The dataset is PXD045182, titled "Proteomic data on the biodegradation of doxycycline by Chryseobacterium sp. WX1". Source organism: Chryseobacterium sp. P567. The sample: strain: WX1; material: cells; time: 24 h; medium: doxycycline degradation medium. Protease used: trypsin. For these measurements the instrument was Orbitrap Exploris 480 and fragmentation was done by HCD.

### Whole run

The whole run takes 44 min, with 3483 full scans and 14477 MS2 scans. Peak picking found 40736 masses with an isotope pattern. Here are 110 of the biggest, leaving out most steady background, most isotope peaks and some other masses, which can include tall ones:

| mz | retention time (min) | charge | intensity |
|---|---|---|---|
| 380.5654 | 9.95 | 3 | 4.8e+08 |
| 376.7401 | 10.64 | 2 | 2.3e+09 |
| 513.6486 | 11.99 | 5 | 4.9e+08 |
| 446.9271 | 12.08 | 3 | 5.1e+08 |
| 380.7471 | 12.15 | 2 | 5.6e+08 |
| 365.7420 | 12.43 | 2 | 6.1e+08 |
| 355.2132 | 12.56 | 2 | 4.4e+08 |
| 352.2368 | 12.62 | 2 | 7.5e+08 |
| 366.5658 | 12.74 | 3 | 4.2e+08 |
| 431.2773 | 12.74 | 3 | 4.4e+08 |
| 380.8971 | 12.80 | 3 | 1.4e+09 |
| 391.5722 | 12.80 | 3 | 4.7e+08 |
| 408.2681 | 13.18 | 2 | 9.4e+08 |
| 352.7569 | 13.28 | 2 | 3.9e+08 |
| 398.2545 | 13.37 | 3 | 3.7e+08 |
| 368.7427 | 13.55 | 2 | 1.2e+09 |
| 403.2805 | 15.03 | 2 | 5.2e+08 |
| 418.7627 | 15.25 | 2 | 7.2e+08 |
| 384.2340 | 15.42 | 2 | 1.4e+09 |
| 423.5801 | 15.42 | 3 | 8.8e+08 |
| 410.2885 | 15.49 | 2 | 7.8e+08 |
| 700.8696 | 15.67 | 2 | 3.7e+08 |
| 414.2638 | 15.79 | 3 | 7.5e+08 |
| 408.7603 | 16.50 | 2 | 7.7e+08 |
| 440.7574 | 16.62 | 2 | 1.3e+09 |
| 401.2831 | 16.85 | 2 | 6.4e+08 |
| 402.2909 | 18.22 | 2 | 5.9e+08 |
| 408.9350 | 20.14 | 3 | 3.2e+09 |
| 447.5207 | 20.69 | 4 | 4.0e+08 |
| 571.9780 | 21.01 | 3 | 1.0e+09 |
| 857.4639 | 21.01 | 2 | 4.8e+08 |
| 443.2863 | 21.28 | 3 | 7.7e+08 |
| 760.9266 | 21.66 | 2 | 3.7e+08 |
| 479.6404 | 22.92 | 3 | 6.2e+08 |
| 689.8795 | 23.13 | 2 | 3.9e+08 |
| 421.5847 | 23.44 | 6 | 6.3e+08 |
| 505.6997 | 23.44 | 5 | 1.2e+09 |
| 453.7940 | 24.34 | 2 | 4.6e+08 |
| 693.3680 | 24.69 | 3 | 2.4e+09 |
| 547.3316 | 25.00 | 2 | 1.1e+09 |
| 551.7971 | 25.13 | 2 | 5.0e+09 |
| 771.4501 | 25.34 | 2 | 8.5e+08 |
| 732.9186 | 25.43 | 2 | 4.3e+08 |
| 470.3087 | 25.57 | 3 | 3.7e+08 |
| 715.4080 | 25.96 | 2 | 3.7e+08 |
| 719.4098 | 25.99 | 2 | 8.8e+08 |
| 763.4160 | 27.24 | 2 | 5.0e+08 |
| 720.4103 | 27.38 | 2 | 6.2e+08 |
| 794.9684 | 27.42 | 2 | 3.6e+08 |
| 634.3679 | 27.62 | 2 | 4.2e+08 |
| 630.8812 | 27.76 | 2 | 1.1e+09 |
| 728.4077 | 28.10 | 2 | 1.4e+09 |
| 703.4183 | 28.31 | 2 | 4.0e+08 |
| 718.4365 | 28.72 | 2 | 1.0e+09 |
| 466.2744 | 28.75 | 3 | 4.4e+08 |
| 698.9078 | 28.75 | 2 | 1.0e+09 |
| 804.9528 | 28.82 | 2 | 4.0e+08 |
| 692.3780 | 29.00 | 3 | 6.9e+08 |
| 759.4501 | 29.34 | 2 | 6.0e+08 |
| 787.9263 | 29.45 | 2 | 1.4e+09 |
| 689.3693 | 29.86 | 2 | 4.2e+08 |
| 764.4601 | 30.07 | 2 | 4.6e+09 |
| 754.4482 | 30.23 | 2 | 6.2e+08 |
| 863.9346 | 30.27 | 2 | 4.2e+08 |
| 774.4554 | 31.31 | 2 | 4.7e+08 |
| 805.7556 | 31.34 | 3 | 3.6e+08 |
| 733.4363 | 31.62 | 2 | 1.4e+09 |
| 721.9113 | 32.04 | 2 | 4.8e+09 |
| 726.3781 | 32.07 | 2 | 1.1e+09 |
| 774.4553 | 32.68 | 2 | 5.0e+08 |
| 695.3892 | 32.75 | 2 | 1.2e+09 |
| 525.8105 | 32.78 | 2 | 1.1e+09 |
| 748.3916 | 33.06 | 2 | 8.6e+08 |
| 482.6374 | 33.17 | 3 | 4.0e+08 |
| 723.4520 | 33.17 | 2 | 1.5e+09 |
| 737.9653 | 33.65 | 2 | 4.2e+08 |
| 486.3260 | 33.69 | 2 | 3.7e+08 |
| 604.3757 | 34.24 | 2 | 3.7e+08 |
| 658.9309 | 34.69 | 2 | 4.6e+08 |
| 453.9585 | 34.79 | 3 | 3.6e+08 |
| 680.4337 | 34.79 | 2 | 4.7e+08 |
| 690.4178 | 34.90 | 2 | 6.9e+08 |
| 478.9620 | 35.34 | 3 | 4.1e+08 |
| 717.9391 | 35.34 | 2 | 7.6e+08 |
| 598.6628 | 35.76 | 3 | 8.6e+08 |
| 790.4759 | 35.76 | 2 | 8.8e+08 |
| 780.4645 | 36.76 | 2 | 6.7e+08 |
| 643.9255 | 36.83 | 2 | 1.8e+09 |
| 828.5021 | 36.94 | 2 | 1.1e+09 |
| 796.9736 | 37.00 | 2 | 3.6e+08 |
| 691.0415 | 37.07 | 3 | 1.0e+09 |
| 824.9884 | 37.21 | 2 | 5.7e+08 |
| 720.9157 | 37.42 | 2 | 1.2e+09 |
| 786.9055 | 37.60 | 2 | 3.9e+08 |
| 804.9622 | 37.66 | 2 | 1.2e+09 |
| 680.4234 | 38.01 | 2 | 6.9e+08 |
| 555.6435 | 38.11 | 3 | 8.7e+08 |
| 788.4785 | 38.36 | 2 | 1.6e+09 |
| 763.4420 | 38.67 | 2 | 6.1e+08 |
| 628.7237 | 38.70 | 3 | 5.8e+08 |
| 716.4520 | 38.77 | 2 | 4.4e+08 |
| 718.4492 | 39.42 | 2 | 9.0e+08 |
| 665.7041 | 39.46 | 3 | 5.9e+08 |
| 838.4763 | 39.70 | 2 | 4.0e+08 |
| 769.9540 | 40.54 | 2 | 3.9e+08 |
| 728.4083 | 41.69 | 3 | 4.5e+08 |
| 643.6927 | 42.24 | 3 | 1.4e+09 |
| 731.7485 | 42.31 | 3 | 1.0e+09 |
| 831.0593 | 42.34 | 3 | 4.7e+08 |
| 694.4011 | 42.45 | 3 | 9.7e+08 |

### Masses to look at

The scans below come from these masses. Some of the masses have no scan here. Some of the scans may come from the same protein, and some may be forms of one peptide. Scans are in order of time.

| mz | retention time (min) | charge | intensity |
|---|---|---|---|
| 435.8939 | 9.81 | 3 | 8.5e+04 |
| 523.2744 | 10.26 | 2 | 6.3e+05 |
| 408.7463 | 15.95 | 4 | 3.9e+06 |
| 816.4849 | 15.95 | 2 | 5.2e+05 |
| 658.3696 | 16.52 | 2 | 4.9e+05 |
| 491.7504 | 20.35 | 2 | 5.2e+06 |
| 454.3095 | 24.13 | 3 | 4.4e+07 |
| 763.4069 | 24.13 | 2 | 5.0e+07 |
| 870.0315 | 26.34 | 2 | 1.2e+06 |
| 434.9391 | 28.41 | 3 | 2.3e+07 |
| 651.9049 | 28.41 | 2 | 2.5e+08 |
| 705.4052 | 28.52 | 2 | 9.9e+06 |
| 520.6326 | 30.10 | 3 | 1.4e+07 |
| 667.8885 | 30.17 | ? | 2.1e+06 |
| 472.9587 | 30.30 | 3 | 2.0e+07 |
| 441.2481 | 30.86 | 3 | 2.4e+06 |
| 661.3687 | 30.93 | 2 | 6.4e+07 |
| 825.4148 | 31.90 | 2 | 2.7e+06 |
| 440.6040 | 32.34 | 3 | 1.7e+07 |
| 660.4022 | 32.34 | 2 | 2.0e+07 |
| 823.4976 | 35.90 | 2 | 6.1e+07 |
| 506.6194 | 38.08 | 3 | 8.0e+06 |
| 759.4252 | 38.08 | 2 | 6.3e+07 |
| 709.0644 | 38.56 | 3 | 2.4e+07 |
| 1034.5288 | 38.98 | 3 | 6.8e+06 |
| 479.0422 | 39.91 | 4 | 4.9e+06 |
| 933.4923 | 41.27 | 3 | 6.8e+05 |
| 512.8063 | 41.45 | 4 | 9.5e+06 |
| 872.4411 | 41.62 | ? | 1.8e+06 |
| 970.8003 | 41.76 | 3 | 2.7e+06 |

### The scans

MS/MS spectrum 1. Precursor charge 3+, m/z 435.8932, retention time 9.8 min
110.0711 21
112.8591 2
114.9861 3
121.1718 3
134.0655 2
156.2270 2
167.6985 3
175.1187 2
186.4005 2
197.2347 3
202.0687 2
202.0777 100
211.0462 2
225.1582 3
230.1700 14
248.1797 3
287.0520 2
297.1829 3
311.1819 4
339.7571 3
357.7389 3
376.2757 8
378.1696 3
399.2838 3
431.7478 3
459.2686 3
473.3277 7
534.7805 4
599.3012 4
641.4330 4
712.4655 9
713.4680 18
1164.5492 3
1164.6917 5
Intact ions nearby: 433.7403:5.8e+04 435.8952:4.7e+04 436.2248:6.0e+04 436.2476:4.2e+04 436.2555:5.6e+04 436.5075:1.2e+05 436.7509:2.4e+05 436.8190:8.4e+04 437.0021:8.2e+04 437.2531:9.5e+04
Likeliest peptide: no peptide assigned

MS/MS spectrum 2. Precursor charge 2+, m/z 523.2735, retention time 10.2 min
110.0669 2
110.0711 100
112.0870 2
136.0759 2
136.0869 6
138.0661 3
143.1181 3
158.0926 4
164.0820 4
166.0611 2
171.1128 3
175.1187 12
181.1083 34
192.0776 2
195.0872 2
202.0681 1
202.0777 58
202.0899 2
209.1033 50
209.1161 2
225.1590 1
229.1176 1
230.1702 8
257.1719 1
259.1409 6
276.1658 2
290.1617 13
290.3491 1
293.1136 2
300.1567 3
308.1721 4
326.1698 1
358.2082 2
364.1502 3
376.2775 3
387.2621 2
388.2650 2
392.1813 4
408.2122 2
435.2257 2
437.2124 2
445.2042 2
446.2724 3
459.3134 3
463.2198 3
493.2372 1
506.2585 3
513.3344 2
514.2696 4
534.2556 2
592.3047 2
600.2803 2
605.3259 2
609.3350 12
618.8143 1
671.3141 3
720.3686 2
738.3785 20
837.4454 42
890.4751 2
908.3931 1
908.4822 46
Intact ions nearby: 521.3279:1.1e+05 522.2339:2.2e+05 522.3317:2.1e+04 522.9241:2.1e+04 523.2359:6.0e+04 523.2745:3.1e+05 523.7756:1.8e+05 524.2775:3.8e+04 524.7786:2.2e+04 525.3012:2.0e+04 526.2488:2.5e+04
Likeliest peptide: HAVEYAVTR, 99%
Protein: Small ribosomal subunit protein bS6 (rpsF, A0A411DL44, Chryseobacterium indologenes)
Assignments: 175.1187 [y1+], 276.1658 [y2+], 446.2724 [y4+], 609.3350 [y5+], 738.3785 [y6+], 837.4454 [y7+], 908.4822 [y8+], 209.1033 [b2+], 308.1721 [b3+], 437.2124 [b4+], 600.2803 [b5+], 671.3141 [b6+], 158.0926 [y1-NH3+], 259.1409 [y2-NH3+], 358.2082 [y3-NH3+], 592.3047 [y5-NH3+], 720.3686 [y6-H2O+], 890.4751 [y8-H2O+], 290.1617 [b3-H2O+], 181.1083 [a2+], 514.2696 [precursor-H2O++], 143.1181 [AV-CO internal], 171.1128 [AV internal], 229.1176 [VE internal], 293.1136 [EY internal], 300.1567 [AVE internal], 364.1502 [EYA internal], 392.1813 [VEY internal], 435.2257 [YAVT internal], 463.2198 [AVEY internal], 110.0711 [immonium H], 112.0870 [immonium R-NH3], 136.0759 [immonium Y]

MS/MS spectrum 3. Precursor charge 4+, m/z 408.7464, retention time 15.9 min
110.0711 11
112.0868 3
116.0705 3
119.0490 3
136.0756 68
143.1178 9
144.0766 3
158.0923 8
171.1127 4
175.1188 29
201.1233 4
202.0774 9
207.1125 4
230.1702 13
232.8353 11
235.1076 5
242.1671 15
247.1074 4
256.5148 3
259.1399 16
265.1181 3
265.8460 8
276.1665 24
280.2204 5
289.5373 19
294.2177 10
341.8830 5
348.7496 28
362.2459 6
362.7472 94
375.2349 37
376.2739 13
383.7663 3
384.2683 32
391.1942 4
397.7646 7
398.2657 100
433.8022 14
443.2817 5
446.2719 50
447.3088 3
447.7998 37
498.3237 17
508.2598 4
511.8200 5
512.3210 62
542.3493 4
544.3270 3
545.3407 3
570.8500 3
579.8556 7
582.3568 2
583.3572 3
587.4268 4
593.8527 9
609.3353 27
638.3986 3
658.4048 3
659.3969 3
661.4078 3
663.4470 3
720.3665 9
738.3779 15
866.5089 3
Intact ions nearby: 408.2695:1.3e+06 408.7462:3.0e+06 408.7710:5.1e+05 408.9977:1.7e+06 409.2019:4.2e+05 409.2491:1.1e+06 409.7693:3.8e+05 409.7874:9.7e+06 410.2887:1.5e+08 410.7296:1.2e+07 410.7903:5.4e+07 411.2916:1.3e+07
Compared with scan 2, the neutral mass is about 586.42 Da heavier. The peaks in common include scan 2's y1+, y2+, y4+, y5+ and y6+.
Likeliest peptide: [TMT6plex]-K[TMT6plex]HAVEYAVTR, 99%
Protein: Small ribosomal subunit protein bS6 (rpsF, A0A411DL44, Chryseobacterium indologenes)
Assignments: 175.1188 [y1+], 276.1665 [y2+], 375.2349 [y3+], 446.2719 [y4+], 609.3353 [y5+], 738.3779 [y6+], 587.4268 [b1+], 294.2177 [b1++], 362.7472 [b2++], 242.1671 [b2+++], 398.2657 [b3++], 265.8460 [b3+++], 447.7998 [b4++], 512.3210 [b5++], 341.8830 [b5+++], 593.8527 [b6++], 158.0923 [y1-NH3+], 259.1399 [y2-NH3+], 720.3665 [y6-H2O+], 143.1178 [AV-CO internal], 171.1127 [AV internal], 201.1233 [VT internal], 207.1125 [YA-CO internal], 235.1076 [YA internal], 110.0711 [immonium H], 112.0868 [immonium R-NH3], 136.0756 [immonium Y], 230.1702 [whole tag]

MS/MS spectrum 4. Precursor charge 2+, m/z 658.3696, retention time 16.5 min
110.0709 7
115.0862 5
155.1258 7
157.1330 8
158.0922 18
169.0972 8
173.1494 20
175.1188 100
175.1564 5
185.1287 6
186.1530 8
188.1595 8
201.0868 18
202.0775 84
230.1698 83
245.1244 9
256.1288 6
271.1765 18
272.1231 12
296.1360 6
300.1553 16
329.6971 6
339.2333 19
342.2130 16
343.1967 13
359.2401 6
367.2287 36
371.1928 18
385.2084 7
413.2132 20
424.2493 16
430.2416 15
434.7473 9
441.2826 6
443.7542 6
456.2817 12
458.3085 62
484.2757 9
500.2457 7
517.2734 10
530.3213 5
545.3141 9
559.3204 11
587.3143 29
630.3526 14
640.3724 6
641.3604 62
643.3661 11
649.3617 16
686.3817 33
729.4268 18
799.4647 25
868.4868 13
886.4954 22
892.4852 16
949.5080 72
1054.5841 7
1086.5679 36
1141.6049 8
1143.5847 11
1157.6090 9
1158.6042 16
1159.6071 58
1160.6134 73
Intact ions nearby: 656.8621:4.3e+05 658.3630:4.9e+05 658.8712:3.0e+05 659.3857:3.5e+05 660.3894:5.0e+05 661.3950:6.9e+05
Likeliest peptide: [TMT6plex]-HGYVLSPASR, 99%
Protein: T9SS type A sorting domain-containing protein (EU348_09295, A0A411DLX3, Chryseobacterium indologenes)
Assignments: 175.1188 [y1+], 430.2416 [y4+], 517.2734 [y5+], 630.3526 [y6+], 729.4268 [y7+], 892.4852 [y8+], 949.5080 [y9+], 367.2287 [b1+], 424.2493 [b2+], 587.3143 [b3+], 686.3817 [b4+], 799.4647 [b5+], 886.4954 [b6+], 443.7542 [b6++], 1054.5841 [b8+], 1141.6049 [b9+], 158.0922 [y1-NH3+], 245.1244 [y2-NH3+], 413.2132 [y4-NH3+], 500.2457 [y5-NH3+], 868.4868 [b6-H2O+], 434.7473 [b6-H2O++], 339.2333 [a1+], 559.3204 [a3+], 649.3617 [precursor-H2O++], 169.0972 [PA internal], 256.1288 [SPA internal], 110.0709 [immonium H], 230.1698 [whole tag]

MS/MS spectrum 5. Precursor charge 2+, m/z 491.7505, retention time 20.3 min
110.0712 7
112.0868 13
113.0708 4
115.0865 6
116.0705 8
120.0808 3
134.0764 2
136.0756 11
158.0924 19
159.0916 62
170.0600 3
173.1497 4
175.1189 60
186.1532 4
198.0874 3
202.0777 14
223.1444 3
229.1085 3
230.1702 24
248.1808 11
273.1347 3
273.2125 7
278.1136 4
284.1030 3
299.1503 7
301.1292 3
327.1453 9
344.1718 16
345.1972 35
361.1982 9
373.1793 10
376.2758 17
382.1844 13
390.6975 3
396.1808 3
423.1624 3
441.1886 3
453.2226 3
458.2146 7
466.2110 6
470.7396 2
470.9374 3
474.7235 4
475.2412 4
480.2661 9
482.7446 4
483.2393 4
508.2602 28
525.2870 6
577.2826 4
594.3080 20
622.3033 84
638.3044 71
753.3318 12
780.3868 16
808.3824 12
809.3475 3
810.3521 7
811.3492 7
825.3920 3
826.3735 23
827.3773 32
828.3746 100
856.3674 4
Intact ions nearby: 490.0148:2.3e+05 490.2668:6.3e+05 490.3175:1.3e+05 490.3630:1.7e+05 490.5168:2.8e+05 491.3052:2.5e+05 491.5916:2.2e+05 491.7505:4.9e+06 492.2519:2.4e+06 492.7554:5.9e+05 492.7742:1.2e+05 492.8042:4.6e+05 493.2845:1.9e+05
Likeliest peptide: no peptide assigned

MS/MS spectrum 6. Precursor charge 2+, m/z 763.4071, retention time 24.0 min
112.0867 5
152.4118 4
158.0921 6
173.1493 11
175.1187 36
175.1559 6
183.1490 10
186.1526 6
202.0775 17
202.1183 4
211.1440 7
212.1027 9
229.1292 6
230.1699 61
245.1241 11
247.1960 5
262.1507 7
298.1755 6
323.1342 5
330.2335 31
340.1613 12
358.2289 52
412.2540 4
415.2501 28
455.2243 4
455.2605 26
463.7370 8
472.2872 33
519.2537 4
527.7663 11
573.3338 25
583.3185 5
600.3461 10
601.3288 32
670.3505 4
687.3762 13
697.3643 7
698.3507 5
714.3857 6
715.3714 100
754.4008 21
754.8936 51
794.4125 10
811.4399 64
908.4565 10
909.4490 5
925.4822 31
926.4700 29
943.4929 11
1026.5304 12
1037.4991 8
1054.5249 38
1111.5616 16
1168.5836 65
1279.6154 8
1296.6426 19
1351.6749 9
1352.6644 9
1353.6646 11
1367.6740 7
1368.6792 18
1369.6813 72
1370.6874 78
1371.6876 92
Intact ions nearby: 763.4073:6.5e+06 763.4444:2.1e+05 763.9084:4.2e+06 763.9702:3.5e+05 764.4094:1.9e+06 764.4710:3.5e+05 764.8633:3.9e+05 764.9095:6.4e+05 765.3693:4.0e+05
Likeliest peptide: [TMT6plex]-QGWNPNQPLSR, 99%
Protein: T9SS type A sorting domain-containing protein (EU348_09295, A0A411DLX3, Chryseobacterium indologenes)
Assignments: 175.1187 [y1+], 262.1507 [y2+], 472.2872 [y4+], 600.3461 [y5+], 714.3857 [y6+], 811.4399 [y7+], 925.4822 [y8+], 1111.5616 [y9+], 1168.5836 [y10+], 358.2289 [b1+], 415.2501 [b2+], 601.3288 [b3+], 715.3714 [b4+], 926.4700 [b6+], 1054.5249 [b7+], 158.0921 [y1-NH3+], 245.1241 [y2-NH3+], 455.2605 [y4-NH3+], 583.3185 [b3-H2O+], 697.3643 [b4-H2O+], 698.3507 [b4-NH3+], 794.4125 [b5-H2O+], 908.4565 [b6-H2O+], 909.4490 [b6-NH3+], 1037.4991 [b7-NH3+], 330.2335 [a1+], 573.3338 [a3+], 687.3762 [a4+], 1026.5304 [a7+], 754.4008 [precursor-H2O++], 754.8936 [precursor-NH3++], 183.1490 [PL-CO internal], 211.1440 [PL internal], 212.1027 [NP internal], 298.1755 [PLS internal], 340.1613 [PNQ internal], 112.0867 [immonium R-NH3], 230.1699 [whole tag]

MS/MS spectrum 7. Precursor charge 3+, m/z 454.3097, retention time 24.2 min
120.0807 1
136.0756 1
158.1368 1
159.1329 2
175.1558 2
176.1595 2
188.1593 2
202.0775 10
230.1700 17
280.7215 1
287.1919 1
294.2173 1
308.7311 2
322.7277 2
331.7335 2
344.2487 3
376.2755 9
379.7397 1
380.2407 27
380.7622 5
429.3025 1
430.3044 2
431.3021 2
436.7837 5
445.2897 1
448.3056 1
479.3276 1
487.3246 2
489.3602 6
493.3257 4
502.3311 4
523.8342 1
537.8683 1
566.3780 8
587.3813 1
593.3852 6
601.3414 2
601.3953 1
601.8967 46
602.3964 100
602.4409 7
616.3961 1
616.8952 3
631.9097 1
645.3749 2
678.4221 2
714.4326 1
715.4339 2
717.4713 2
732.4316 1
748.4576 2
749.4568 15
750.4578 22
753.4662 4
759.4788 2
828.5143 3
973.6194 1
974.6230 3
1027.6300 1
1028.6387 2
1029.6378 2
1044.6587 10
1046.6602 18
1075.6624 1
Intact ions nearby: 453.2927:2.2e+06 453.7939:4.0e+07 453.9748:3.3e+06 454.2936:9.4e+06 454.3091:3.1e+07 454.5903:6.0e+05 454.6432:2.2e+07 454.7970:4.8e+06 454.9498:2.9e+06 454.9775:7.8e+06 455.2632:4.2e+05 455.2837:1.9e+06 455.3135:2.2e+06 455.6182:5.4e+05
Likeliest peptide: [TMT6plex]-RPYIILK[TMT6plex], 60%
Protein: Riboflavin biosynthesis protein RibD (ribD, A0A411DPK2, Chryseobacterium indologenes), if the peptide is right
Assignments: 376.2755 [y1+], 489.3602 [y2+], 602.4409 [y3+], 759.4788 [b4+], 380.2407 [b4++], 436.7837 [b5++], 493.3257 [b6++], 448.3056 [precursor-H2O+++], 136.0756 [immonium Y], 230.1700 [whole tag]

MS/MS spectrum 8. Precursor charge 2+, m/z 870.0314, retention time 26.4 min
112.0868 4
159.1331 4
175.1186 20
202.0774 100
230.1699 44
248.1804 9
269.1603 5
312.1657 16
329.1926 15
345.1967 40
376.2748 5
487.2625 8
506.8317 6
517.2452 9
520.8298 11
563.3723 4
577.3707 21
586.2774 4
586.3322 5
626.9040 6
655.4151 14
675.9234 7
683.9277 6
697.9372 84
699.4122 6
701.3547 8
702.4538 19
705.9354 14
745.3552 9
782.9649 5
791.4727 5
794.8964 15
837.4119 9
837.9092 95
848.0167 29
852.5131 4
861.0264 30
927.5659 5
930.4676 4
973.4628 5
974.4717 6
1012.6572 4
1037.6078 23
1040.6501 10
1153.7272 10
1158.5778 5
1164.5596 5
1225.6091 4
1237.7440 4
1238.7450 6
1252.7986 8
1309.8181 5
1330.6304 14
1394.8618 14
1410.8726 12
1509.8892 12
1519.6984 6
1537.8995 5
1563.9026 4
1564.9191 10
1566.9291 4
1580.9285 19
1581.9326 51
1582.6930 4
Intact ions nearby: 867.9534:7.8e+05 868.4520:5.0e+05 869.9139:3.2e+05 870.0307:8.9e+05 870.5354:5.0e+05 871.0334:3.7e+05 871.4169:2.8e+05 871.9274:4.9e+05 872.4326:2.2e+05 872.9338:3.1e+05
Likeliest peptide: [TMT6plex]-DK[TMT6plex]PQIIVGTPGR, 99%
Protein: DEAD/DEAH box helicase (EU348_16960, A0A411DR08, Chryseobacterium indologenes)
Assignments: 175.1186 [y1+], 329.1926 [y3+], 487.2625 [y5+], 586.3322 [y6+], 699.4122 [y7+], 1037.6078 [y10+], 1394.8618 [y11+], 697.9372 [y11++], 345.1967 [b1+], 702.4538 [b2+], 927.5659 [b4+], 1040.6501 [b5+], 1153.7272 [b6+], 577.3707 [b6++], 1252.7986 [b7+], 626.9040 [b7++], 1309.8181 [b8+], 655.4151 [b8++], 1410.8726 [b9+], 705.9354 [b9++], 312.1657 [y3-NH3+], 1012.6572 [a5+], 861.0264 [precursor-H2O++], 112.0868 [immonium R-NH3], 230.1699 [whole tag]

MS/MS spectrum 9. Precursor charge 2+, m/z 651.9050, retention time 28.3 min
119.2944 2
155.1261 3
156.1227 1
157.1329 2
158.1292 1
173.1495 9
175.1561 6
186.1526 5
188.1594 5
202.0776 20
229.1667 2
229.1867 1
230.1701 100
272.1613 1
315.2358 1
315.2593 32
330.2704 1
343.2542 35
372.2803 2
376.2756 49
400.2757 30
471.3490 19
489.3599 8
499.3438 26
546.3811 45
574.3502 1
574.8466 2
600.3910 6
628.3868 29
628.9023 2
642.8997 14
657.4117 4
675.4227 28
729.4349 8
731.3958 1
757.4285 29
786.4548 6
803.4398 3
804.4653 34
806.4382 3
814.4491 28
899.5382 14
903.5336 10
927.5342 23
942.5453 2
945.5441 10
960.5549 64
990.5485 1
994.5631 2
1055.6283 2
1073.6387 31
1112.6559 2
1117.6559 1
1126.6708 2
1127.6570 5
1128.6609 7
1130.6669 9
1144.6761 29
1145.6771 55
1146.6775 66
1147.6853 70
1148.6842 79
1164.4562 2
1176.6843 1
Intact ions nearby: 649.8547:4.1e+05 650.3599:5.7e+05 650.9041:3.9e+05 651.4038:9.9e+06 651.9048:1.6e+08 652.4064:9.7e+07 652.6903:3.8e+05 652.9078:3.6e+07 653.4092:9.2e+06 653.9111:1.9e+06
Likeliest peptide: [TMT6plex]-LGVEEGIK[TMT6plex], 99%
Protein: Phosphoribosylaminoimidazole-succinocarboxamide synthase (purC, A0A5R9PVF7, Chryseobacterium indologenes)
Assignments: 376.2756 [y1+], 489.3599 [y2+], 546.3811 [y3+], 675.4227 [y4+], 804.4653 [y5+], 903.5336 [y6+], 960.5549 [y7+], 343.2542 [b1+], 400.2757 [b2+], 499.3438 [b3+], 628.3868 [b4+], 757.4285 [b5+], 814.4491 [b6+], 927.5342 [b7+], 657.4117 [y4-H2O+], 786.4548 [y5-H2O+], 942.5453 [y7-H2O+], 315.2593 [a1+], 372.2803 [a2+], 471.3490 [a3+], 600.3910 [a4+], 729.4349 [a5+], 899.5382 [a7+], 642.8997 [precursor-H2O++], 230.1701 [whole tag]

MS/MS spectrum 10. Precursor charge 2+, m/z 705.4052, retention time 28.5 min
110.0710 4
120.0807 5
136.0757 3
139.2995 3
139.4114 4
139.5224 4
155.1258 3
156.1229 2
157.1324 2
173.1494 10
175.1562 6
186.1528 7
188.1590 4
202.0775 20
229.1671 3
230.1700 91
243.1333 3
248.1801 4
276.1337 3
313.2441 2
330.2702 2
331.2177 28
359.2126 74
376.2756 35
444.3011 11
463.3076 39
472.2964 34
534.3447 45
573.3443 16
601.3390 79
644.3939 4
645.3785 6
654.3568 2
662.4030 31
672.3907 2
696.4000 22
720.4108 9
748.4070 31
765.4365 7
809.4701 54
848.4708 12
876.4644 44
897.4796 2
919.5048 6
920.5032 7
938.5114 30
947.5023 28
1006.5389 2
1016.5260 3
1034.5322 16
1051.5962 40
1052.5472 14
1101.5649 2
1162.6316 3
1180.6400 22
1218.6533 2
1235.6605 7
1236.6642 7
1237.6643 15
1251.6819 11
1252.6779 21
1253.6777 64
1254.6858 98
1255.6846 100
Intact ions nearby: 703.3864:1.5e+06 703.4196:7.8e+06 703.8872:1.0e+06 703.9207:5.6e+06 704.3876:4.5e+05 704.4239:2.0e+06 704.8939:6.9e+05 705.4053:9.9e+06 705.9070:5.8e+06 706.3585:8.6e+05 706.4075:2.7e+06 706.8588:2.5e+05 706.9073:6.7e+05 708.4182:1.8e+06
Likeliest peptide: [TMT6plex]-ELEFQASK[TMT6plex], 99%
Protein: Uncharacterized protein (EU348_03225, A0A411DIN8, Chryseobacterium indologenes)
Assignments: 376.2756 [y1+], 463.3076 [y2+], 534.3447 [y3+], 662.4030 [y4+], 809.4701 [y5+], 938.5114 [y6+], 1051.5962 [y7+], 359.2126 [b1+], 472.2964 [b2+], 601.3390 [b3+], 748.4070 [b4+], 876.4644 [b5+], 947.5023 [b6+], 1034.5322 [b7+], 644.3939 [y4-H2O+], 645.3785 [y4-NH3+], 920.5032 [y6-H2O+], 1016.5260 [b7-H2O+], 331.2177 [a1+], 444.3011 [a2+], 573.3443 [a3+], 720.4108 [a4+], 848.4708 [a5+], 919.5048 [a6+], 1006.5389 [a7+], 696.4000 [precursor-H2O++], 243.1333 [LE internal], 276.1337 [FQ internal], 120.0807 [immonium F], 230.1700 [whole tag]

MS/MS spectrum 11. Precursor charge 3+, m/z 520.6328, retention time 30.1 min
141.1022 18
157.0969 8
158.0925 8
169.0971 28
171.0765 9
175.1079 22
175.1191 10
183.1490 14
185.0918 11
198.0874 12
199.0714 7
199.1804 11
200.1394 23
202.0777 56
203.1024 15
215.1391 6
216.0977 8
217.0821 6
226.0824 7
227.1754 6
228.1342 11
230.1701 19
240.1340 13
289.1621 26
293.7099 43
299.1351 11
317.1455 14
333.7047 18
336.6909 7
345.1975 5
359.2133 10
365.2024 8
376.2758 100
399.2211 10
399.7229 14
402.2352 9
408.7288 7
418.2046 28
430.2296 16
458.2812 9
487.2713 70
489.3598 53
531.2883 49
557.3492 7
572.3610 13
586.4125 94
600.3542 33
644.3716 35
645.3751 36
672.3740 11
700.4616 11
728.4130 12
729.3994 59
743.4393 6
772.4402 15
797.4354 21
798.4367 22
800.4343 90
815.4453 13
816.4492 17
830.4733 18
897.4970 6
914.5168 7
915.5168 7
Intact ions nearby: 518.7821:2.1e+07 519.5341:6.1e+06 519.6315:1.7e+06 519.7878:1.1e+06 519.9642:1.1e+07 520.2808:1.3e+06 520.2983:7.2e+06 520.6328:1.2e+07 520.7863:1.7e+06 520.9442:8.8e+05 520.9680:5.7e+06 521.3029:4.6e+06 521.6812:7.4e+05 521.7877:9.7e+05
Likeliest peptide: [TMT6plex]-EQIQSVIIEGGR picked at isotope +2, 99%
Protein: Riboflavin biosynthesis protein RibD (ribD, A0A411DPK2, Chryseobacterium indologenes)
Assignments: 175.1191 [y1+], 289.1621 [y3+], 418.2046 [y4+], 531.2883 [y5+], 644.3716 [y6+], 743.4393 [y7+], 830.4733 [y8+], 359.2133 [b1+], 487.2713 [b2+], 600.3542 [b3+], 728.4130 [b4+], 815.4453 [b5+], 914.5168 [b6+], 158.0925 [y1-NH3+], 797.4354 [b5-H2O+], 572.3610 [a3+], 230.1701 [whole tag], 645.3751 [y6+ 13C], 798.4367 [b5-H2O+ 13C], 816.4492 [b5+ 13C], 915.5168 [b6+ 13C]

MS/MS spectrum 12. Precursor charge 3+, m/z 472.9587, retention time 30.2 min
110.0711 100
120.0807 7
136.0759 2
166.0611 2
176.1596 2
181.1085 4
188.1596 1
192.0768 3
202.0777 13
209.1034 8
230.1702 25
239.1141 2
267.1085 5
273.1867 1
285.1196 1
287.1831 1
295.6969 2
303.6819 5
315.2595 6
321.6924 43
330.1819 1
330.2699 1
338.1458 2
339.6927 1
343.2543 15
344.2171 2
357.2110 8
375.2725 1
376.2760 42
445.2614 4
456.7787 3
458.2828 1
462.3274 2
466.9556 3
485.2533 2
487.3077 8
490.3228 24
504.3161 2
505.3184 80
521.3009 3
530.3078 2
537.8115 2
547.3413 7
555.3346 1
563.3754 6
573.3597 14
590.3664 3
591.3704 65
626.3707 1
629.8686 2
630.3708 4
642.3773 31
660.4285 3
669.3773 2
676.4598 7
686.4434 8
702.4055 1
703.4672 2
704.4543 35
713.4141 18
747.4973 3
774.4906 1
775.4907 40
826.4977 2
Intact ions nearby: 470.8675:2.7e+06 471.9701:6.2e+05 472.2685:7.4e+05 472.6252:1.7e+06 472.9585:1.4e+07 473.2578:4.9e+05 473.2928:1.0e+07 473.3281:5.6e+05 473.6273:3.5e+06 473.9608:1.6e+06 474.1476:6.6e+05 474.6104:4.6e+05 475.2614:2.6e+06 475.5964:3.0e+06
Likeliest peptide: [TMT6plex]-IFTIAHEK[TMT6plex], 99%
Protein: N-acetyltransferase domain-containing protein (EU348_11870, A0A411DNG1, Chryseobacterium indologenes)
Assignments: 376.2760 [y1+], 505.3184 [y2+], 642.3773 [y3+], 321.6924 [y3++], 713.4141 [y4+], 357.2110 [y4++], 826.4977 [y5+], 537.8115 [y7++], 343.2543 [b1+], 490.3228 [b2+], 591.3704 [b3+], 704.4543 [b4+], 775.4907 [b5+], 456.7787 [b6++], 521.3009 [b7++], 487.3077 [y2-H2O+], 573.3597 [b3-H2O+], 686.4434 [b4-H2O+], 315.2595 [a1+], 462.3274 [a2+], 563.3754 [a3+], 676.4598 [a4+], 747.4973 [a5+], 466.9556 [precursor-H2O+++], 181.1085 [AH-CO internal], 209.1034 [AH internal], 239.1141 [HE-CO internal], 267.1085 [HE internal], 338.1458 [AHE internal], 110.0711 [immonium H], 120.0807 [immonium F], 230.1702 [whole tag]

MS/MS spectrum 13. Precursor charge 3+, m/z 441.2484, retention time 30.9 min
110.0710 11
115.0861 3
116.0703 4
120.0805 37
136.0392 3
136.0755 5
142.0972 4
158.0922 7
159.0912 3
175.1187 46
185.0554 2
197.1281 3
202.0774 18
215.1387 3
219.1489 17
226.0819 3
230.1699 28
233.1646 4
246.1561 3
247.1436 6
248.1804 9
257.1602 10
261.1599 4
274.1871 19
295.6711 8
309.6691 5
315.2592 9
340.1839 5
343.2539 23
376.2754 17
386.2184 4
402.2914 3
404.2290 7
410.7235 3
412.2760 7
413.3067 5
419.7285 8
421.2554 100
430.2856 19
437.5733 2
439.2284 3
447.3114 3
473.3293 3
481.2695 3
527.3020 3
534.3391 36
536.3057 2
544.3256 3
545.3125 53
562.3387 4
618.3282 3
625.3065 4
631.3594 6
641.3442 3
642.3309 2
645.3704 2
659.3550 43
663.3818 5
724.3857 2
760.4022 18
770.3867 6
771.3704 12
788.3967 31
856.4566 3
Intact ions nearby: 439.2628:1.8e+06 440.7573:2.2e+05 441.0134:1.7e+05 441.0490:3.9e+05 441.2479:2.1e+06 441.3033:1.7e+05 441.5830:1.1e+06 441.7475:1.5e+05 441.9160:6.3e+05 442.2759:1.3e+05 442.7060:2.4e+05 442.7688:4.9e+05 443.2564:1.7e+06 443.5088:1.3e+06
Likeliest peptide: [TMT6plex]-ISDNEIFVR, 99%
Protein: Diaminopimelate epimerase (dapF, A0A411DM98, Chryseobacterium indologenes)
Assignments: 175.1187 [y1+], 274.1871 [y2+], 421.2554 [y3+], 534.3391 [y4+], 663.3818 [y5+], 343.2539 [b1+], 430.2856 [b2+], 545.3125 [b3+], 659.3550 [b4+], 788.3967 [b5+], 158.0922 [y1-NH3+], 257.1602 [y2-NH3+], 404.2290 [y3-NH3+], 645.3704 [y5-H2O+], 760.4022 [y6-NH3+], 412.2760 [b2-H2O+], 527.3020 [b3-H2O+], 641.3442 [b4-H2O+], 642.3309 [b4-NH3+], 770.3867 [b5-H2O+], 771.3704 [b5-NH3+], 315.2592 [a1+], 402.2914 [a2+], 631.3594 [a4+], 219.1489 [FV-CO internal], 233.1646 [IF-CO internal], 247.1436 [FV internal], 261.1599 [IF internal], 120.0805 [immonium F], 230.1699 [whole tag]

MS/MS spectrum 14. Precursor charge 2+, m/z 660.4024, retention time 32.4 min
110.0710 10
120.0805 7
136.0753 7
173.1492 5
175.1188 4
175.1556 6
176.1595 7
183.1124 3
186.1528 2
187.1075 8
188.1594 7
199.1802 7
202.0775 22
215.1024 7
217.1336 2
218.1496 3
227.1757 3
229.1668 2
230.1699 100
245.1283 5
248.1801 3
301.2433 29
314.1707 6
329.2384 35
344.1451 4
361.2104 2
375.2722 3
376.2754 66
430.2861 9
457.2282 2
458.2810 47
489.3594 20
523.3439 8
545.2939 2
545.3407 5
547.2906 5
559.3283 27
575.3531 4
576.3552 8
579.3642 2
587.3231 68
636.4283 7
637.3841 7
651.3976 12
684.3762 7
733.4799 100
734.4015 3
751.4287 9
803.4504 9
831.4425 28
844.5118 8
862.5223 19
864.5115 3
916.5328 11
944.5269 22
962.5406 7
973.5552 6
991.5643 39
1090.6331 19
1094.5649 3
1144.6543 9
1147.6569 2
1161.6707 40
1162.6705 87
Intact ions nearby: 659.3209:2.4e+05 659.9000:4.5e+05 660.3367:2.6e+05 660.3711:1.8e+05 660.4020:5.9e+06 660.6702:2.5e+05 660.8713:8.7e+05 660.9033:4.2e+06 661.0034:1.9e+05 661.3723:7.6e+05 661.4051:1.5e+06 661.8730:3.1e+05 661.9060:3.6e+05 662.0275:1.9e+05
Likeliest peptide: [TMT6plex]-VEEPFIK[TMT6plex], 99%
Protein: Elongation factor 4 (lepA, A0A411DS79, Chryseobacterium indologenes)
Assignments: 376.2754 [y1+], 489.3594 [y2+], 636.4283 [y3+], 733.4799 [y4+], 862.5223 [y5+], 991.5643 [y6+], 329.2384 [b1+], 458.2810 [b2+], 587.3231 [b3+], 684.3762 [b4+], 831.4425 [b5+], 944.5269 [b6+], 844.5118 [y5-H2O+], 973.5552 [y6-H2O+], 301.2433 [a1+], 430.2861 [a2+], 559.3283 [a3+], 803.4504 [a5+], 916.5328 [a6+], 651.3976 [precursor-H2O++], 217.1336 [PF-CO internal], 245.1283 [PF internal], 120.0805 [immonium F], 230.1699 [whole tag]

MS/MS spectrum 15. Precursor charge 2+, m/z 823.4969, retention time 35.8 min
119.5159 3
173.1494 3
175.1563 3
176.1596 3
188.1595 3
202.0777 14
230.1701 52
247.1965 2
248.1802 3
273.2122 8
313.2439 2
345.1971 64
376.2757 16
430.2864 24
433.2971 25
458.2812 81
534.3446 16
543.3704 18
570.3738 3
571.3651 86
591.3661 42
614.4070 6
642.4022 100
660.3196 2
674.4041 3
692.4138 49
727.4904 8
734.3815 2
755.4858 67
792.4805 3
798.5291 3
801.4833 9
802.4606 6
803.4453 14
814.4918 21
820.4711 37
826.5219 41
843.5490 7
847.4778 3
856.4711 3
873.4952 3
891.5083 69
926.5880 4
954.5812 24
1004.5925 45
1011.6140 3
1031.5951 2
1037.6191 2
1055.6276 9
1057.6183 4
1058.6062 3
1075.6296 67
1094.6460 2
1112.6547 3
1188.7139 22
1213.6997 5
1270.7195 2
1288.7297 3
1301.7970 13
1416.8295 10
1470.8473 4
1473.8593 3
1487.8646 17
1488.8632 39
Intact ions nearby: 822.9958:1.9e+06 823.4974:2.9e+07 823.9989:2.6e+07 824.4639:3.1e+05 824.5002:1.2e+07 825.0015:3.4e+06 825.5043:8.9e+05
Likeliest peptide: [TMT6plex]-DLIALAQTGTGK[TMT6plex], 99%
Protein: DEAD/DEAH box helicase (EU348_16960, A0A411DR08, Chryseobacterium indologenes)
Assignments: 376.2757 [y1+], 433.2971 [y2+], 534.3446 [y3+], 591.3661 [y4+], 692.4138 [y5+], 820.4711 [y6+], 891.5083 [y7+], 1004.5925 [y8+], 1075.6296 [y9+], 1188.7139 [y10+], 1301.7970 [y11+], 345.1971 [b1+], 458.2812 [b2+], 571.3651 [b3+], 642.4022 [b4+], 755.4858 [b5+], 826.5219 [b6+], 954.5812 [b7+], 1055.6276 [b8+], 1112.6547 [b9+], 1213.6997 [b10+], 1270.7195 [b11+], 674.4041 [y5-H2O+], 802.4606 [y6-H2O+], 803.4453 [y6-NH3+], 873.4952 [y7-H2O+], 1057.6183 [y9-H2O+], 1058.6062 [y9-NH3+], 1037.6191 [b8-H2O+], 1094.6460 [b9-H2O+], 430.2864 [a2+], 543.3704 [a3+], 614.4070 [a4+], 727.4904 [a5+], 798.5291 [a6+], 926.5880 [a7+], 814.4918 [precursor-H2O++], 230.1701 [whole tag]

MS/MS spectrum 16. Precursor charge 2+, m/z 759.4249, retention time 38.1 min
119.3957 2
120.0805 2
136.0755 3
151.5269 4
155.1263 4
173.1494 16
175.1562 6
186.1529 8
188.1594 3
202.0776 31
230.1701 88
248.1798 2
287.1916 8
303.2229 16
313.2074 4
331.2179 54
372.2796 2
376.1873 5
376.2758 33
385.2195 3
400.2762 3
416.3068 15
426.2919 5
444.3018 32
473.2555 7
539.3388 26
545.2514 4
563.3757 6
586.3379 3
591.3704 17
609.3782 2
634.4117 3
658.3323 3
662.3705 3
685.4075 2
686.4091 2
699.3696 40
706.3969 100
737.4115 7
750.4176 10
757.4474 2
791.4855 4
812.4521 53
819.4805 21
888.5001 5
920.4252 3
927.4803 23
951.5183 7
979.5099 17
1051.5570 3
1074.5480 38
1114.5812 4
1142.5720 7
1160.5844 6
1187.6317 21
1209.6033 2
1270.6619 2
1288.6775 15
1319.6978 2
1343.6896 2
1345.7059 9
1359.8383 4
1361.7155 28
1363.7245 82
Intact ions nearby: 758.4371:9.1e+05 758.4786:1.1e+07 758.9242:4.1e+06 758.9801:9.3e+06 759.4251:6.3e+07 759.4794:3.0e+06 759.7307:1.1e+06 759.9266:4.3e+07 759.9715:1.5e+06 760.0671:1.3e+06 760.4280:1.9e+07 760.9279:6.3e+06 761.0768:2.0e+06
Likeliest peptide: [TMT6plex]-TIFDIC[Carbamidomethyl]YK[TMT6plex], 99%
Protein: Phosphoribosylaminoimidazole-succinocarboxamide synthase (purC, A0A5R9PVF7, Chryseobacterium indologenes)
Assignments: 376.2758 [y1+], 539.3388 [y2+], 699.3696 [y3+], 812.4521 [y4+], 927.4803 [y5+], 1074.5480 [y6+], 1187.6317 [y7+], 331.2179 [b1+], 444.3018 [b2+], 591.3704 [b3+], 706.3969 [b4+], 819.4805 [b5+], 979.5099 [b6+], 1142.5720 [b7+], 426.2919 [b2-H2O+], 303.2229 [a1+], 416.3068 [a2+], 563.3757 [a3+], 791.4855 [a5+], 951.5183 [a6+], 1114.5812 [a7+], 750.4176 [precursor-H2O++], 376.1873 [IFD internal], 120.0805 [immonium F], 136.0755 [immonium Y], 230.1701 [whole tag]

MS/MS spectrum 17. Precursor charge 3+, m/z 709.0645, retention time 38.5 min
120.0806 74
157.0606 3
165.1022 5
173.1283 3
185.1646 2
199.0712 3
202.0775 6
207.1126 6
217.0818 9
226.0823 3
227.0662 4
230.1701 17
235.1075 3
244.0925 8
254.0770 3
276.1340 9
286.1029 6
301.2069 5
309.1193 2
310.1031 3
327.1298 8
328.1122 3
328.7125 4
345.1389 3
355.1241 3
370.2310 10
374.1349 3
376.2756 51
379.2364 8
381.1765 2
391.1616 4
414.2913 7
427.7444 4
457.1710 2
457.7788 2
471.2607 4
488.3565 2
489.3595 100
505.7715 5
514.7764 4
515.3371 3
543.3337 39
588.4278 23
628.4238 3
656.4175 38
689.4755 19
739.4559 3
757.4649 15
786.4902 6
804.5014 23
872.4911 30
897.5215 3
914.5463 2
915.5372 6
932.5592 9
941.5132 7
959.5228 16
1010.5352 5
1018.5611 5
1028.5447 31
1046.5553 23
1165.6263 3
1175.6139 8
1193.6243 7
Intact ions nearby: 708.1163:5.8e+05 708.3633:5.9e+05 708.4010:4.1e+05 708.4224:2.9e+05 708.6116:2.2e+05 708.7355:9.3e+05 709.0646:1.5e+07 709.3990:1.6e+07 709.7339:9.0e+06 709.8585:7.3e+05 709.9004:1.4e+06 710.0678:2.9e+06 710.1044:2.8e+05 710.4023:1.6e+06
Likeliest peptide: [TMT6plex]-ALEITDSSFQDTVLK[TMT6plex], 99%
Protein: Thioredoxin (trxA, A0A1Z3VXB4, Chryseobacterium indologenes)
Assignments: 376.2756 [y1+], 489.3595 [y2+], 588.4278 [y3+], 689.4755 [y4+], 804.5014 [y5+], 932.5592 [y6+], 301.2069 [b1+], 414.2913 [b2+], 543.3337 [b3+], 656.4175 [b4+], 757.4649 [b5+], 872.4911 [b6+], 959.5228 [b7+], 1046.5553 [b8+], 1193.6243 [b9+], 786.4902 [y5-H2O+], 914.5463 [y6-H2O+], 915.5372 [y6-NH3+], 457.7788 [y6-H2O++], 739.4559 [b5-H2O+], 941.5132 [b7-H2O+], 1028.5447 [b8-H2O+], 1175.6139 [b9-H2O+], 515.3371 [a3+], 628.4238 [a4+], 1018.5611 [a8+], 1165.6263 [a9+], 199.0712 [TD-H2O internal], 207.1126 [SF-CO internal], 217.0818 [TD internal], 235.1075 [SF internal], 244.0925 [QD internal], 276.1340 [FQ internal], 327.1298 [QDT-H2O internal], 345.1389 [QDT internal], 391.1616 [FQD internal], 120.0806 [immonium F], 230.1701 [whole tag]

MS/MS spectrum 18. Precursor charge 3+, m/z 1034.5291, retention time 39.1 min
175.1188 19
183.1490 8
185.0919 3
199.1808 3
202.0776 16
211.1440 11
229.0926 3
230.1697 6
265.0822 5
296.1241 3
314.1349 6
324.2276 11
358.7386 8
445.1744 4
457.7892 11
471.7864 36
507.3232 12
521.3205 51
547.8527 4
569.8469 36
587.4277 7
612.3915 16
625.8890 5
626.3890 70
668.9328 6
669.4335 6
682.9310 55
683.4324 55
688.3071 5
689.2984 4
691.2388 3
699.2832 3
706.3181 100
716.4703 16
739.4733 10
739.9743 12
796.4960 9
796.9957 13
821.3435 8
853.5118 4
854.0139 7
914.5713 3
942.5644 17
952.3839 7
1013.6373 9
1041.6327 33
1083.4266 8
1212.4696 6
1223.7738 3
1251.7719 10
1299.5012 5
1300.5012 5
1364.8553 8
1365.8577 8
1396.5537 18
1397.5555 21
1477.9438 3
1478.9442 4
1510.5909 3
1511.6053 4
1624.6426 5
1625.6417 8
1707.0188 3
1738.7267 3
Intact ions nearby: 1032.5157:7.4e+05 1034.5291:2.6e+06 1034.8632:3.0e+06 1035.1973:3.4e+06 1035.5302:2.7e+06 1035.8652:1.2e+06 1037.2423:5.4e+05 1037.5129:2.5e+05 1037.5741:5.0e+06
Likeliest peptide: [TMT6plex]-K[TMT6plex]EPEVPILINNPSEMMDPSTMDR, 99%
Protein: Elongation factor 4 (lepA, A0A411DS79, Chryseobacterium indologenes)
Assignments: 175.1188 [y1+], 706.3181 [y6+], 821.3435 [y7+], 952.3839 [y8+], 1083.4266 [y9+], 1212.4696 [y10+], 1299.5012 [y11+], 1396.5537 [y12+], 1510.5909 [y13+], 1624.6426 [y14+], 587.4277 [b1+], 716.4703 [b2+], 358.7386 [b2++], 942.5644 [b4+], 471.7864 [b4++], 1041.6327 [b5+], 521.3205 [b5++], 569.8469 [b6++], 1251.7719 [b7+], 626.3890 [b7++], 1364.8553 [b8+], 682.9310 [b8++], 1477.9438 [b9+], 739.4733 [b9++], 796.4960 [b10++], 853.5118 [b11++], 688.3071 [y6-H2O+], 689.2984 [y6-NH3+], 914.5713 [a4+], 1013.6373 [a5+], 1223.7738 [a7+], 183.1490 [PI-CO internal], 185.0919 [PS internal], 211.1440 [PI internal], 229.0926 [NN internal], 296.1241 [PSE-H2O internal], 314.1349 [PSE internal], 324.2276 [PIL internal], 445.1744 [PSEM internal], 691.2388 [PSEMMD internal], 230.1697 [whole tag], 683.4324 [b8++ 13C], 739.9743 [b9++ 13C], 796.9957 [b10++ 13C], 854.0139 [b11++ 13C], 1300.5012 [y11+ 13C], 1365.8577 [b8+ 13C], 1397.5555 [y12+ 13C], 1478.9442 [b9+ 13C], 1511.6053 [y13+ 13C], 1625.6417 [y14+ 13C]

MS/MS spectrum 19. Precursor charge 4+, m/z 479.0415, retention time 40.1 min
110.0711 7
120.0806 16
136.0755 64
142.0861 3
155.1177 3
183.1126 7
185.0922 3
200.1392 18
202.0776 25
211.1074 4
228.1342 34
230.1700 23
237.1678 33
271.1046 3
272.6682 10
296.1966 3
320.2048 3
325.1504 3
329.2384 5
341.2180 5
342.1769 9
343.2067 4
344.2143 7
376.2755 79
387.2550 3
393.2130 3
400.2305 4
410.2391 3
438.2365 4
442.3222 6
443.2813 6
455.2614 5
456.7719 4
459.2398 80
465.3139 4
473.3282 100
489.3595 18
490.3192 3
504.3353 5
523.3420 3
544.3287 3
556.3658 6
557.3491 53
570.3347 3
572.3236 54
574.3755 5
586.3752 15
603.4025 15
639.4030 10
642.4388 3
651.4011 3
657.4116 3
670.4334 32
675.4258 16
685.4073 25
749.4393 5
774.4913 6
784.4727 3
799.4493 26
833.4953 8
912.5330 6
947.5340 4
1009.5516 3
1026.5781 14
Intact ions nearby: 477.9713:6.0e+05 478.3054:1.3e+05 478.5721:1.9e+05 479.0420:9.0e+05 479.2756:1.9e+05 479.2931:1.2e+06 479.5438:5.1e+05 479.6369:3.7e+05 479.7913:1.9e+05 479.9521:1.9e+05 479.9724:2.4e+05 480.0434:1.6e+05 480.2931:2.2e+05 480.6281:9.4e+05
Likeliest peptide: [TMT6plex]-NDILNLNIVTTPK[TMT6plex], 99%
Protein: Gliding motility protein (AOB46_09065, A0A0N0IWM2, Chryseobacterium indologenes)
Assignments: 376.2755 [y1+], 473.3282 [y2+], 237.1678 [y2++], 574.3755 [y3+], 675.4258 [y4+], 774.4913 [y5+], 344.2143 [b1+], 459.2398 [b2+], 572.3236 [b3+], 685.4073 [b4+], 799.4493 [b5+], 912.5330 [b6+], 1026.5781 [b7+], 556.3658 [y3-H2O+], 557.3491 [y3-NH3+], 657.4116 [y4-H2O+], 1009.5516 [b7-NH3+], 544.3287 [a3+], 200.1392 [LN-CO internal], 228.1342 [LN internal], 341.2180 [ILN internal], 342.1769 [NLN internal], 455.2614 [LNLN internal], 230.1700 [whole tag]

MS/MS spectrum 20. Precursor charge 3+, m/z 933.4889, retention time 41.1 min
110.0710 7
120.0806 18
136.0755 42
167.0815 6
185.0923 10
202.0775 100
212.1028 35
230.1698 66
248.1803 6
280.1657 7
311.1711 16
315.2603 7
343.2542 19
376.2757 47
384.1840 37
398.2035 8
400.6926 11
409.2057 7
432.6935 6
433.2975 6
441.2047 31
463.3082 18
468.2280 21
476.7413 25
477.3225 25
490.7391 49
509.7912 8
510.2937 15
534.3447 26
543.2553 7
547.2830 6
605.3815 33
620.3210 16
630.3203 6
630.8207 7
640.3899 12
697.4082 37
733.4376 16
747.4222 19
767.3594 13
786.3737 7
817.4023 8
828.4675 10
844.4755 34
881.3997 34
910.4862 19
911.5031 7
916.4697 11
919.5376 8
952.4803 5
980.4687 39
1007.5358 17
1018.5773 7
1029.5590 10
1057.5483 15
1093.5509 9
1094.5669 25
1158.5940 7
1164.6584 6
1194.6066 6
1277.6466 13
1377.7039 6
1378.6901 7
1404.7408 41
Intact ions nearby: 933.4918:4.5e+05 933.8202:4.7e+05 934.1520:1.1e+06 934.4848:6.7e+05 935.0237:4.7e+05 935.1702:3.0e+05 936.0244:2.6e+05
Likeliest peptide: [TMT6plex]-EFNM[Oxidation]NVITTVPNVSYFGYTK[TMT6plex], 99%
Protein: Elongation factor 4 (lepA, A0A411DS79, Chryseobacterium indologenes)
Assignments: 376.2757 [y1+], 477.3225 [y2+], 640.3899 [y3+], 697.4082 [y4+], 844.4755 [y5+], 1007.5358 [y6+], 1094.5669 [y7+], 1404.7408 [y10+], 620.3210 [b3+], 767.3594 [b4+], 881.3997 [b5+], 980.4687 [b6+], 1093.5509 [b7+], 1194.6066 [b8+], 817.4023 [b5-CH4SO+], 916.4697 [b6-CH4SO+], 1029.5590 [b7-CH4SO+], 1277.6466 [b9-H2O+], 1377.7039 [b10-NH3+], 952.4803 [a6+], 311.1711 [VPN internal], 398.2035 [PNVS internal], 120.0806 [immonium F], 136.0755 [immonium Y], 230.1698 [whole tag]

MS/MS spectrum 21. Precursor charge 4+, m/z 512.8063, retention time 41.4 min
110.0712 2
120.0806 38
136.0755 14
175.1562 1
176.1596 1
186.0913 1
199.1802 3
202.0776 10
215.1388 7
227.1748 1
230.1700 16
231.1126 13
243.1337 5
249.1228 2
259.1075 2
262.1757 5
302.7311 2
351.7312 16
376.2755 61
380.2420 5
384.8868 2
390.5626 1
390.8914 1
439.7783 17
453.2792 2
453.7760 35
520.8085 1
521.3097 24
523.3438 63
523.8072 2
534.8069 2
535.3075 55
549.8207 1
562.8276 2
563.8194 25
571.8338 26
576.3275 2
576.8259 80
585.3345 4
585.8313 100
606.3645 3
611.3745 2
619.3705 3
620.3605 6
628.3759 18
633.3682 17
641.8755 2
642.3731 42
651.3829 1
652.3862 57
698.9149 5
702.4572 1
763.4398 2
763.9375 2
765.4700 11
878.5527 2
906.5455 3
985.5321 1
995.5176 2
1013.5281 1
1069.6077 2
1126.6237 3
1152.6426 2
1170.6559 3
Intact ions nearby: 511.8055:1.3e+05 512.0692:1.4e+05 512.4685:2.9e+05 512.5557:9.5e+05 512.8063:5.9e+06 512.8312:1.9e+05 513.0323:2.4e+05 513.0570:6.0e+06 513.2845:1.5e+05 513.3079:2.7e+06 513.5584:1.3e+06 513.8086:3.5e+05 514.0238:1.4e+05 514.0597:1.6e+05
Likeliest peptide: [TMT6plex]-K[TMT6plex]N[Deamidated]GFYTLIEFK[TMT6plex], 99%
Protein: Small ribosomal subunit protein bS6 (rpsF, A0A411DL44, Chryseobacterium indologenes)
Assignments: 376.2755 [y1+], 523.3438 [y2+], 262.1757 [y2++], 652.3862 [y3+], 765.4700 [y4+], 878.5527 [y5+], 439.7783 [y5++], 571.8338 [y7++], 702.4572 [b2+], 351.7312 [b2++], 380.2420 [b3++], 906.5455 [b4+], 453.7760 [b4++], 1069.6077 [b5+], 535.3075 [b5++], 1170.6559 [b6+], 585.8313 [b6++], 642.3731 [b7++], 698.9149 [b8++], 763.4398 [b9++], 562.8276 [y7-H2O++], 1152.6426 [b6-H2O+], 576.8259 [b6-H2O++], 633.3682 [b7-H2O++], 199.1802 [LI-CO internal], 215.1388 [TL internal], 227.1748 [LI internal], 243.1337 [IE internal], 120.0806 [immonium F], 136.0755 [immonium Y], 230.1700 [whole tag], 763.9375 [b9++ 13C]

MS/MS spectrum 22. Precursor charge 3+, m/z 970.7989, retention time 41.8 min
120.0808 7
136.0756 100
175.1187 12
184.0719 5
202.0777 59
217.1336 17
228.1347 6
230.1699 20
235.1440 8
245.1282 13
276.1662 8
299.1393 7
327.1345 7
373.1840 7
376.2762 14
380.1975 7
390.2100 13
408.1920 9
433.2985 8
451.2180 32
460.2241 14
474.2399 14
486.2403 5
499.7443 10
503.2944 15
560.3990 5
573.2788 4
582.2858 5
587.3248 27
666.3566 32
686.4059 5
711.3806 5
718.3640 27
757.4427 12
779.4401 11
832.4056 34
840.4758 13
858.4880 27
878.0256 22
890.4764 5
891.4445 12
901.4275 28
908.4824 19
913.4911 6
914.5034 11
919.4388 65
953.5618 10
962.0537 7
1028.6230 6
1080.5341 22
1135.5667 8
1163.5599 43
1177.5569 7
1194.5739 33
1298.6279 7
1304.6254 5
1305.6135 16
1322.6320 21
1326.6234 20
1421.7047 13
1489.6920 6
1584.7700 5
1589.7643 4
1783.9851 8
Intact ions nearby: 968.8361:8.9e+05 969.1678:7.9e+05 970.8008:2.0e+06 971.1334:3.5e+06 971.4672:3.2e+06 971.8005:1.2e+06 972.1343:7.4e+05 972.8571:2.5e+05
Likeliest peptide: [TMT6plex]-EDIMNSPFYYVQNGDEIYLNTR, 99%
Protein: Gliding motility protein (AOB46_09065, A0A0N0IWM2, Chryseobacterium indologenes)
Assignments: 175.1187 [y1+], 276.1662 [y2+], 390.2100 [y3+], 503.2944 [y4+], 666.3566 [y5+], 779.4401 [y6+], 908.4824 [y7+], 1080.5341 [y9+], 1194.5739 [y10+], 1322.6320 [y11+], 1421.7047 [y12+], 1584.7700 [y13+], 474.2399 [b2+], 587.3248 [b3+], 718.3640 [b4+], 832.4056 [b5+], 919.4388 [b6+], 1163.5599 [b8+], 1326.6234 [b9+], 1489.6920 [b10+], 373.1840 [y3-NH3+], 890.4764 [y7-H2O+], 1177.5569 [y10-NH3+], 1304.6254 [y11-H2O+], 1305.6135 [y11-NH3+], 901.4275 [b6-H2O+], 891.4445 [a6+], 1135.5667 [a8+], 1298.6279 [a9+], 217.1336 [PF-CO internal], 228.1347 [VQ internal], 245.1282 [PF internal], 299.1393 [YY-CO internal], 327.1345 [YY internal], 408.1920 [PFY internal], 120.0808 [immonium F], 136.0756 [immonium Y], 230.1699 [whole tag]

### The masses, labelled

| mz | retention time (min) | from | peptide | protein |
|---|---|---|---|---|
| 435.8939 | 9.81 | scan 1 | not assigned | - |
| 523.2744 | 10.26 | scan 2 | HAVEYAVTR | rpsF |
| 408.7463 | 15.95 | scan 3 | [TMT6plex]-K[TMT6plex]HAVEYAVTR | rpsF |
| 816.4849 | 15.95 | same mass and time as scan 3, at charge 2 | [TMT6plex]-K[TMT6plex]HAVEYAVTR | rpsF |
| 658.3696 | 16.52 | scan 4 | [TMT6plex]-HGYVLSPASR | T9SS type A sorting domain-containing protein (A0A411DLX3) |
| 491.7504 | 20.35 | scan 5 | not assigned | - |
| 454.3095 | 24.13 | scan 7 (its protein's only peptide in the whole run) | [TMT6plex]-RPYIILK[TMT6plex] (uncertain) | ribD, if the peptide is right (rests on one peptide) |
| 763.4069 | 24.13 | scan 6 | [TMT6plex]-QGWNPNQPLSR | T9SS type A sorting domain-containing protein (A0A411DLX3) |
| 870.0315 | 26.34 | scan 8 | [TMT6plex]-DK[TMT6plex]PQIIVGTPGR | DEAD/DEAH box helicase (A0A411DR08) |
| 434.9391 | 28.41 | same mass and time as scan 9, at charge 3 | [TMT6plex]-LGVEEGIK[TMT6plex] | purC |
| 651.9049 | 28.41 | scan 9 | [TMT6plex]-LGVEEGIK[TMT6plex] | purC |
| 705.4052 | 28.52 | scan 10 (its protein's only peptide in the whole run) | [TMT6plex]-ELEFQASK[TMT6plex] | Uncharacterized protein (A0A411DIN8) (rests on one peptide) |
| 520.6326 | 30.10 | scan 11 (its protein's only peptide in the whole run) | [TMT6plex]-EQIQSVIIEGGR picked at isotope +2 | ribD (rests on one peptide) |
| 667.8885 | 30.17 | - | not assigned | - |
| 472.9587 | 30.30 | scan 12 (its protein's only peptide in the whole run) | [TMT6plex]-IFTIAHEK[TMT6plex] | N-acetyltransferase domain-containing protein (A0A411DNG1) (rests on one peptide) |
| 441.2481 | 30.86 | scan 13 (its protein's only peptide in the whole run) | [TMT6plex]-ISDNEIFVR | dapF (rests on one peptide) |
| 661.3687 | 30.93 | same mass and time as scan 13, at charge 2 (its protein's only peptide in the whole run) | [TMT6plex]-ISDNEIFVR | dapF (rests on one peptide) |
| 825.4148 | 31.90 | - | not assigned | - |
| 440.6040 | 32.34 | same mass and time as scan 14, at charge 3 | [TMT6plex]-VEEPFIK[TMT6plex] | lepA |
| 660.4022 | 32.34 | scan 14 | [TMT6plex]-VEEPFIK[TMT6plex] | lepA |
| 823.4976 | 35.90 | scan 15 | [TMT6plex]-DLIALAQTGTGK[TMT6plex] | DEAD/DEAH box helicase (A0A411DR08) |
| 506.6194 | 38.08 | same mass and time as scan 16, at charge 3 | [TMT6plex]-TIFDIC[Carbamidomethyl]YK[TMT6plex] | purC |
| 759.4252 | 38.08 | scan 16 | [TMT6plex]-TIFDIC[Carbamidomethyl]YK[TMT6plex] | purC |
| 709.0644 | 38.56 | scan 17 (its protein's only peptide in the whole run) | [TMT6plex]-ALEITDSSFQDTVLK[TMT6plex] | trxA (rests on one peptide) |
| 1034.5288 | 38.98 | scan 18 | [TMT6plex]-K[TMT6plex]EPEVPILINNPSEMMDPSTMDR | lepA |
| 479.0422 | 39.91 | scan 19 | [TMT6plex]-NDILNLNIVTTPK[TMT6plex] | Gliding motility protein (A0A0N0IWM2) |
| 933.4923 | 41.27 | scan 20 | [TMT6plex]-EFNM[Oxidation]NVITTVPNVSYFGYTK[TMT6plex] | lepA |
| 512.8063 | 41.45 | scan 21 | [TMT6plex]-K[TMT6plex]N[Deamidated]GFYTLIEFK[TMT6plex] | rpsF |
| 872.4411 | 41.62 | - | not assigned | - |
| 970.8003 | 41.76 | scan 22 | [TMT6plex]-EDIMNSPFYYVQNGDEIYLNTR | Gliding motility protein (A0A0N0IWM2) |

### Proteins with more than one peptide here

- Scans 2, 3 and 21: 3 peptides of Small ribosomal subunit protein bS6 (rpsF, A0A411DL44, Chryseobacterium indologenes). These scans cover residues 56-66 and 95-104 of its 113 residues.
- Scans 4 and 6: 2 peptides of T9SS type A sorting domain-containing protein (EU348_09295, A0A411DLX3, Chryseobacterium indologenes). These scans cover residues 27-36 and 135-145 of its 600 residues.
- Scans 8 and 15: 2 peptides of DEAD/DEAH box helicase (EU348_16960, A0A411DR08, Chryseobacterium indologenes). These scans cover residues 42-53 and 121-132 of its 565 residues.
- Scans 9 and 16: 2 peptides of Phosphoribosylaminoimidazole-succinocarboxamide synthase (purC, A0A5R9PVF7, Chryseobacterium indologenes). These scans cover residues 106-113 and 117-124 of its 240 residues.
- Scans 14, 18 and 20: 3 peptides of Elongation factor 4 (lepA, A0A411DS79, Chryseobacterium indologenes). These scans cover residues 357-406 of its 598 residues.
- Scans 19 and 22: 2 peptides of Gliding motility protein (AOB46_09065, A0A0N0IWM2, Chryseobacterium indologenes). These scans cover residues 53-65 and 230-251 of its 286 residues.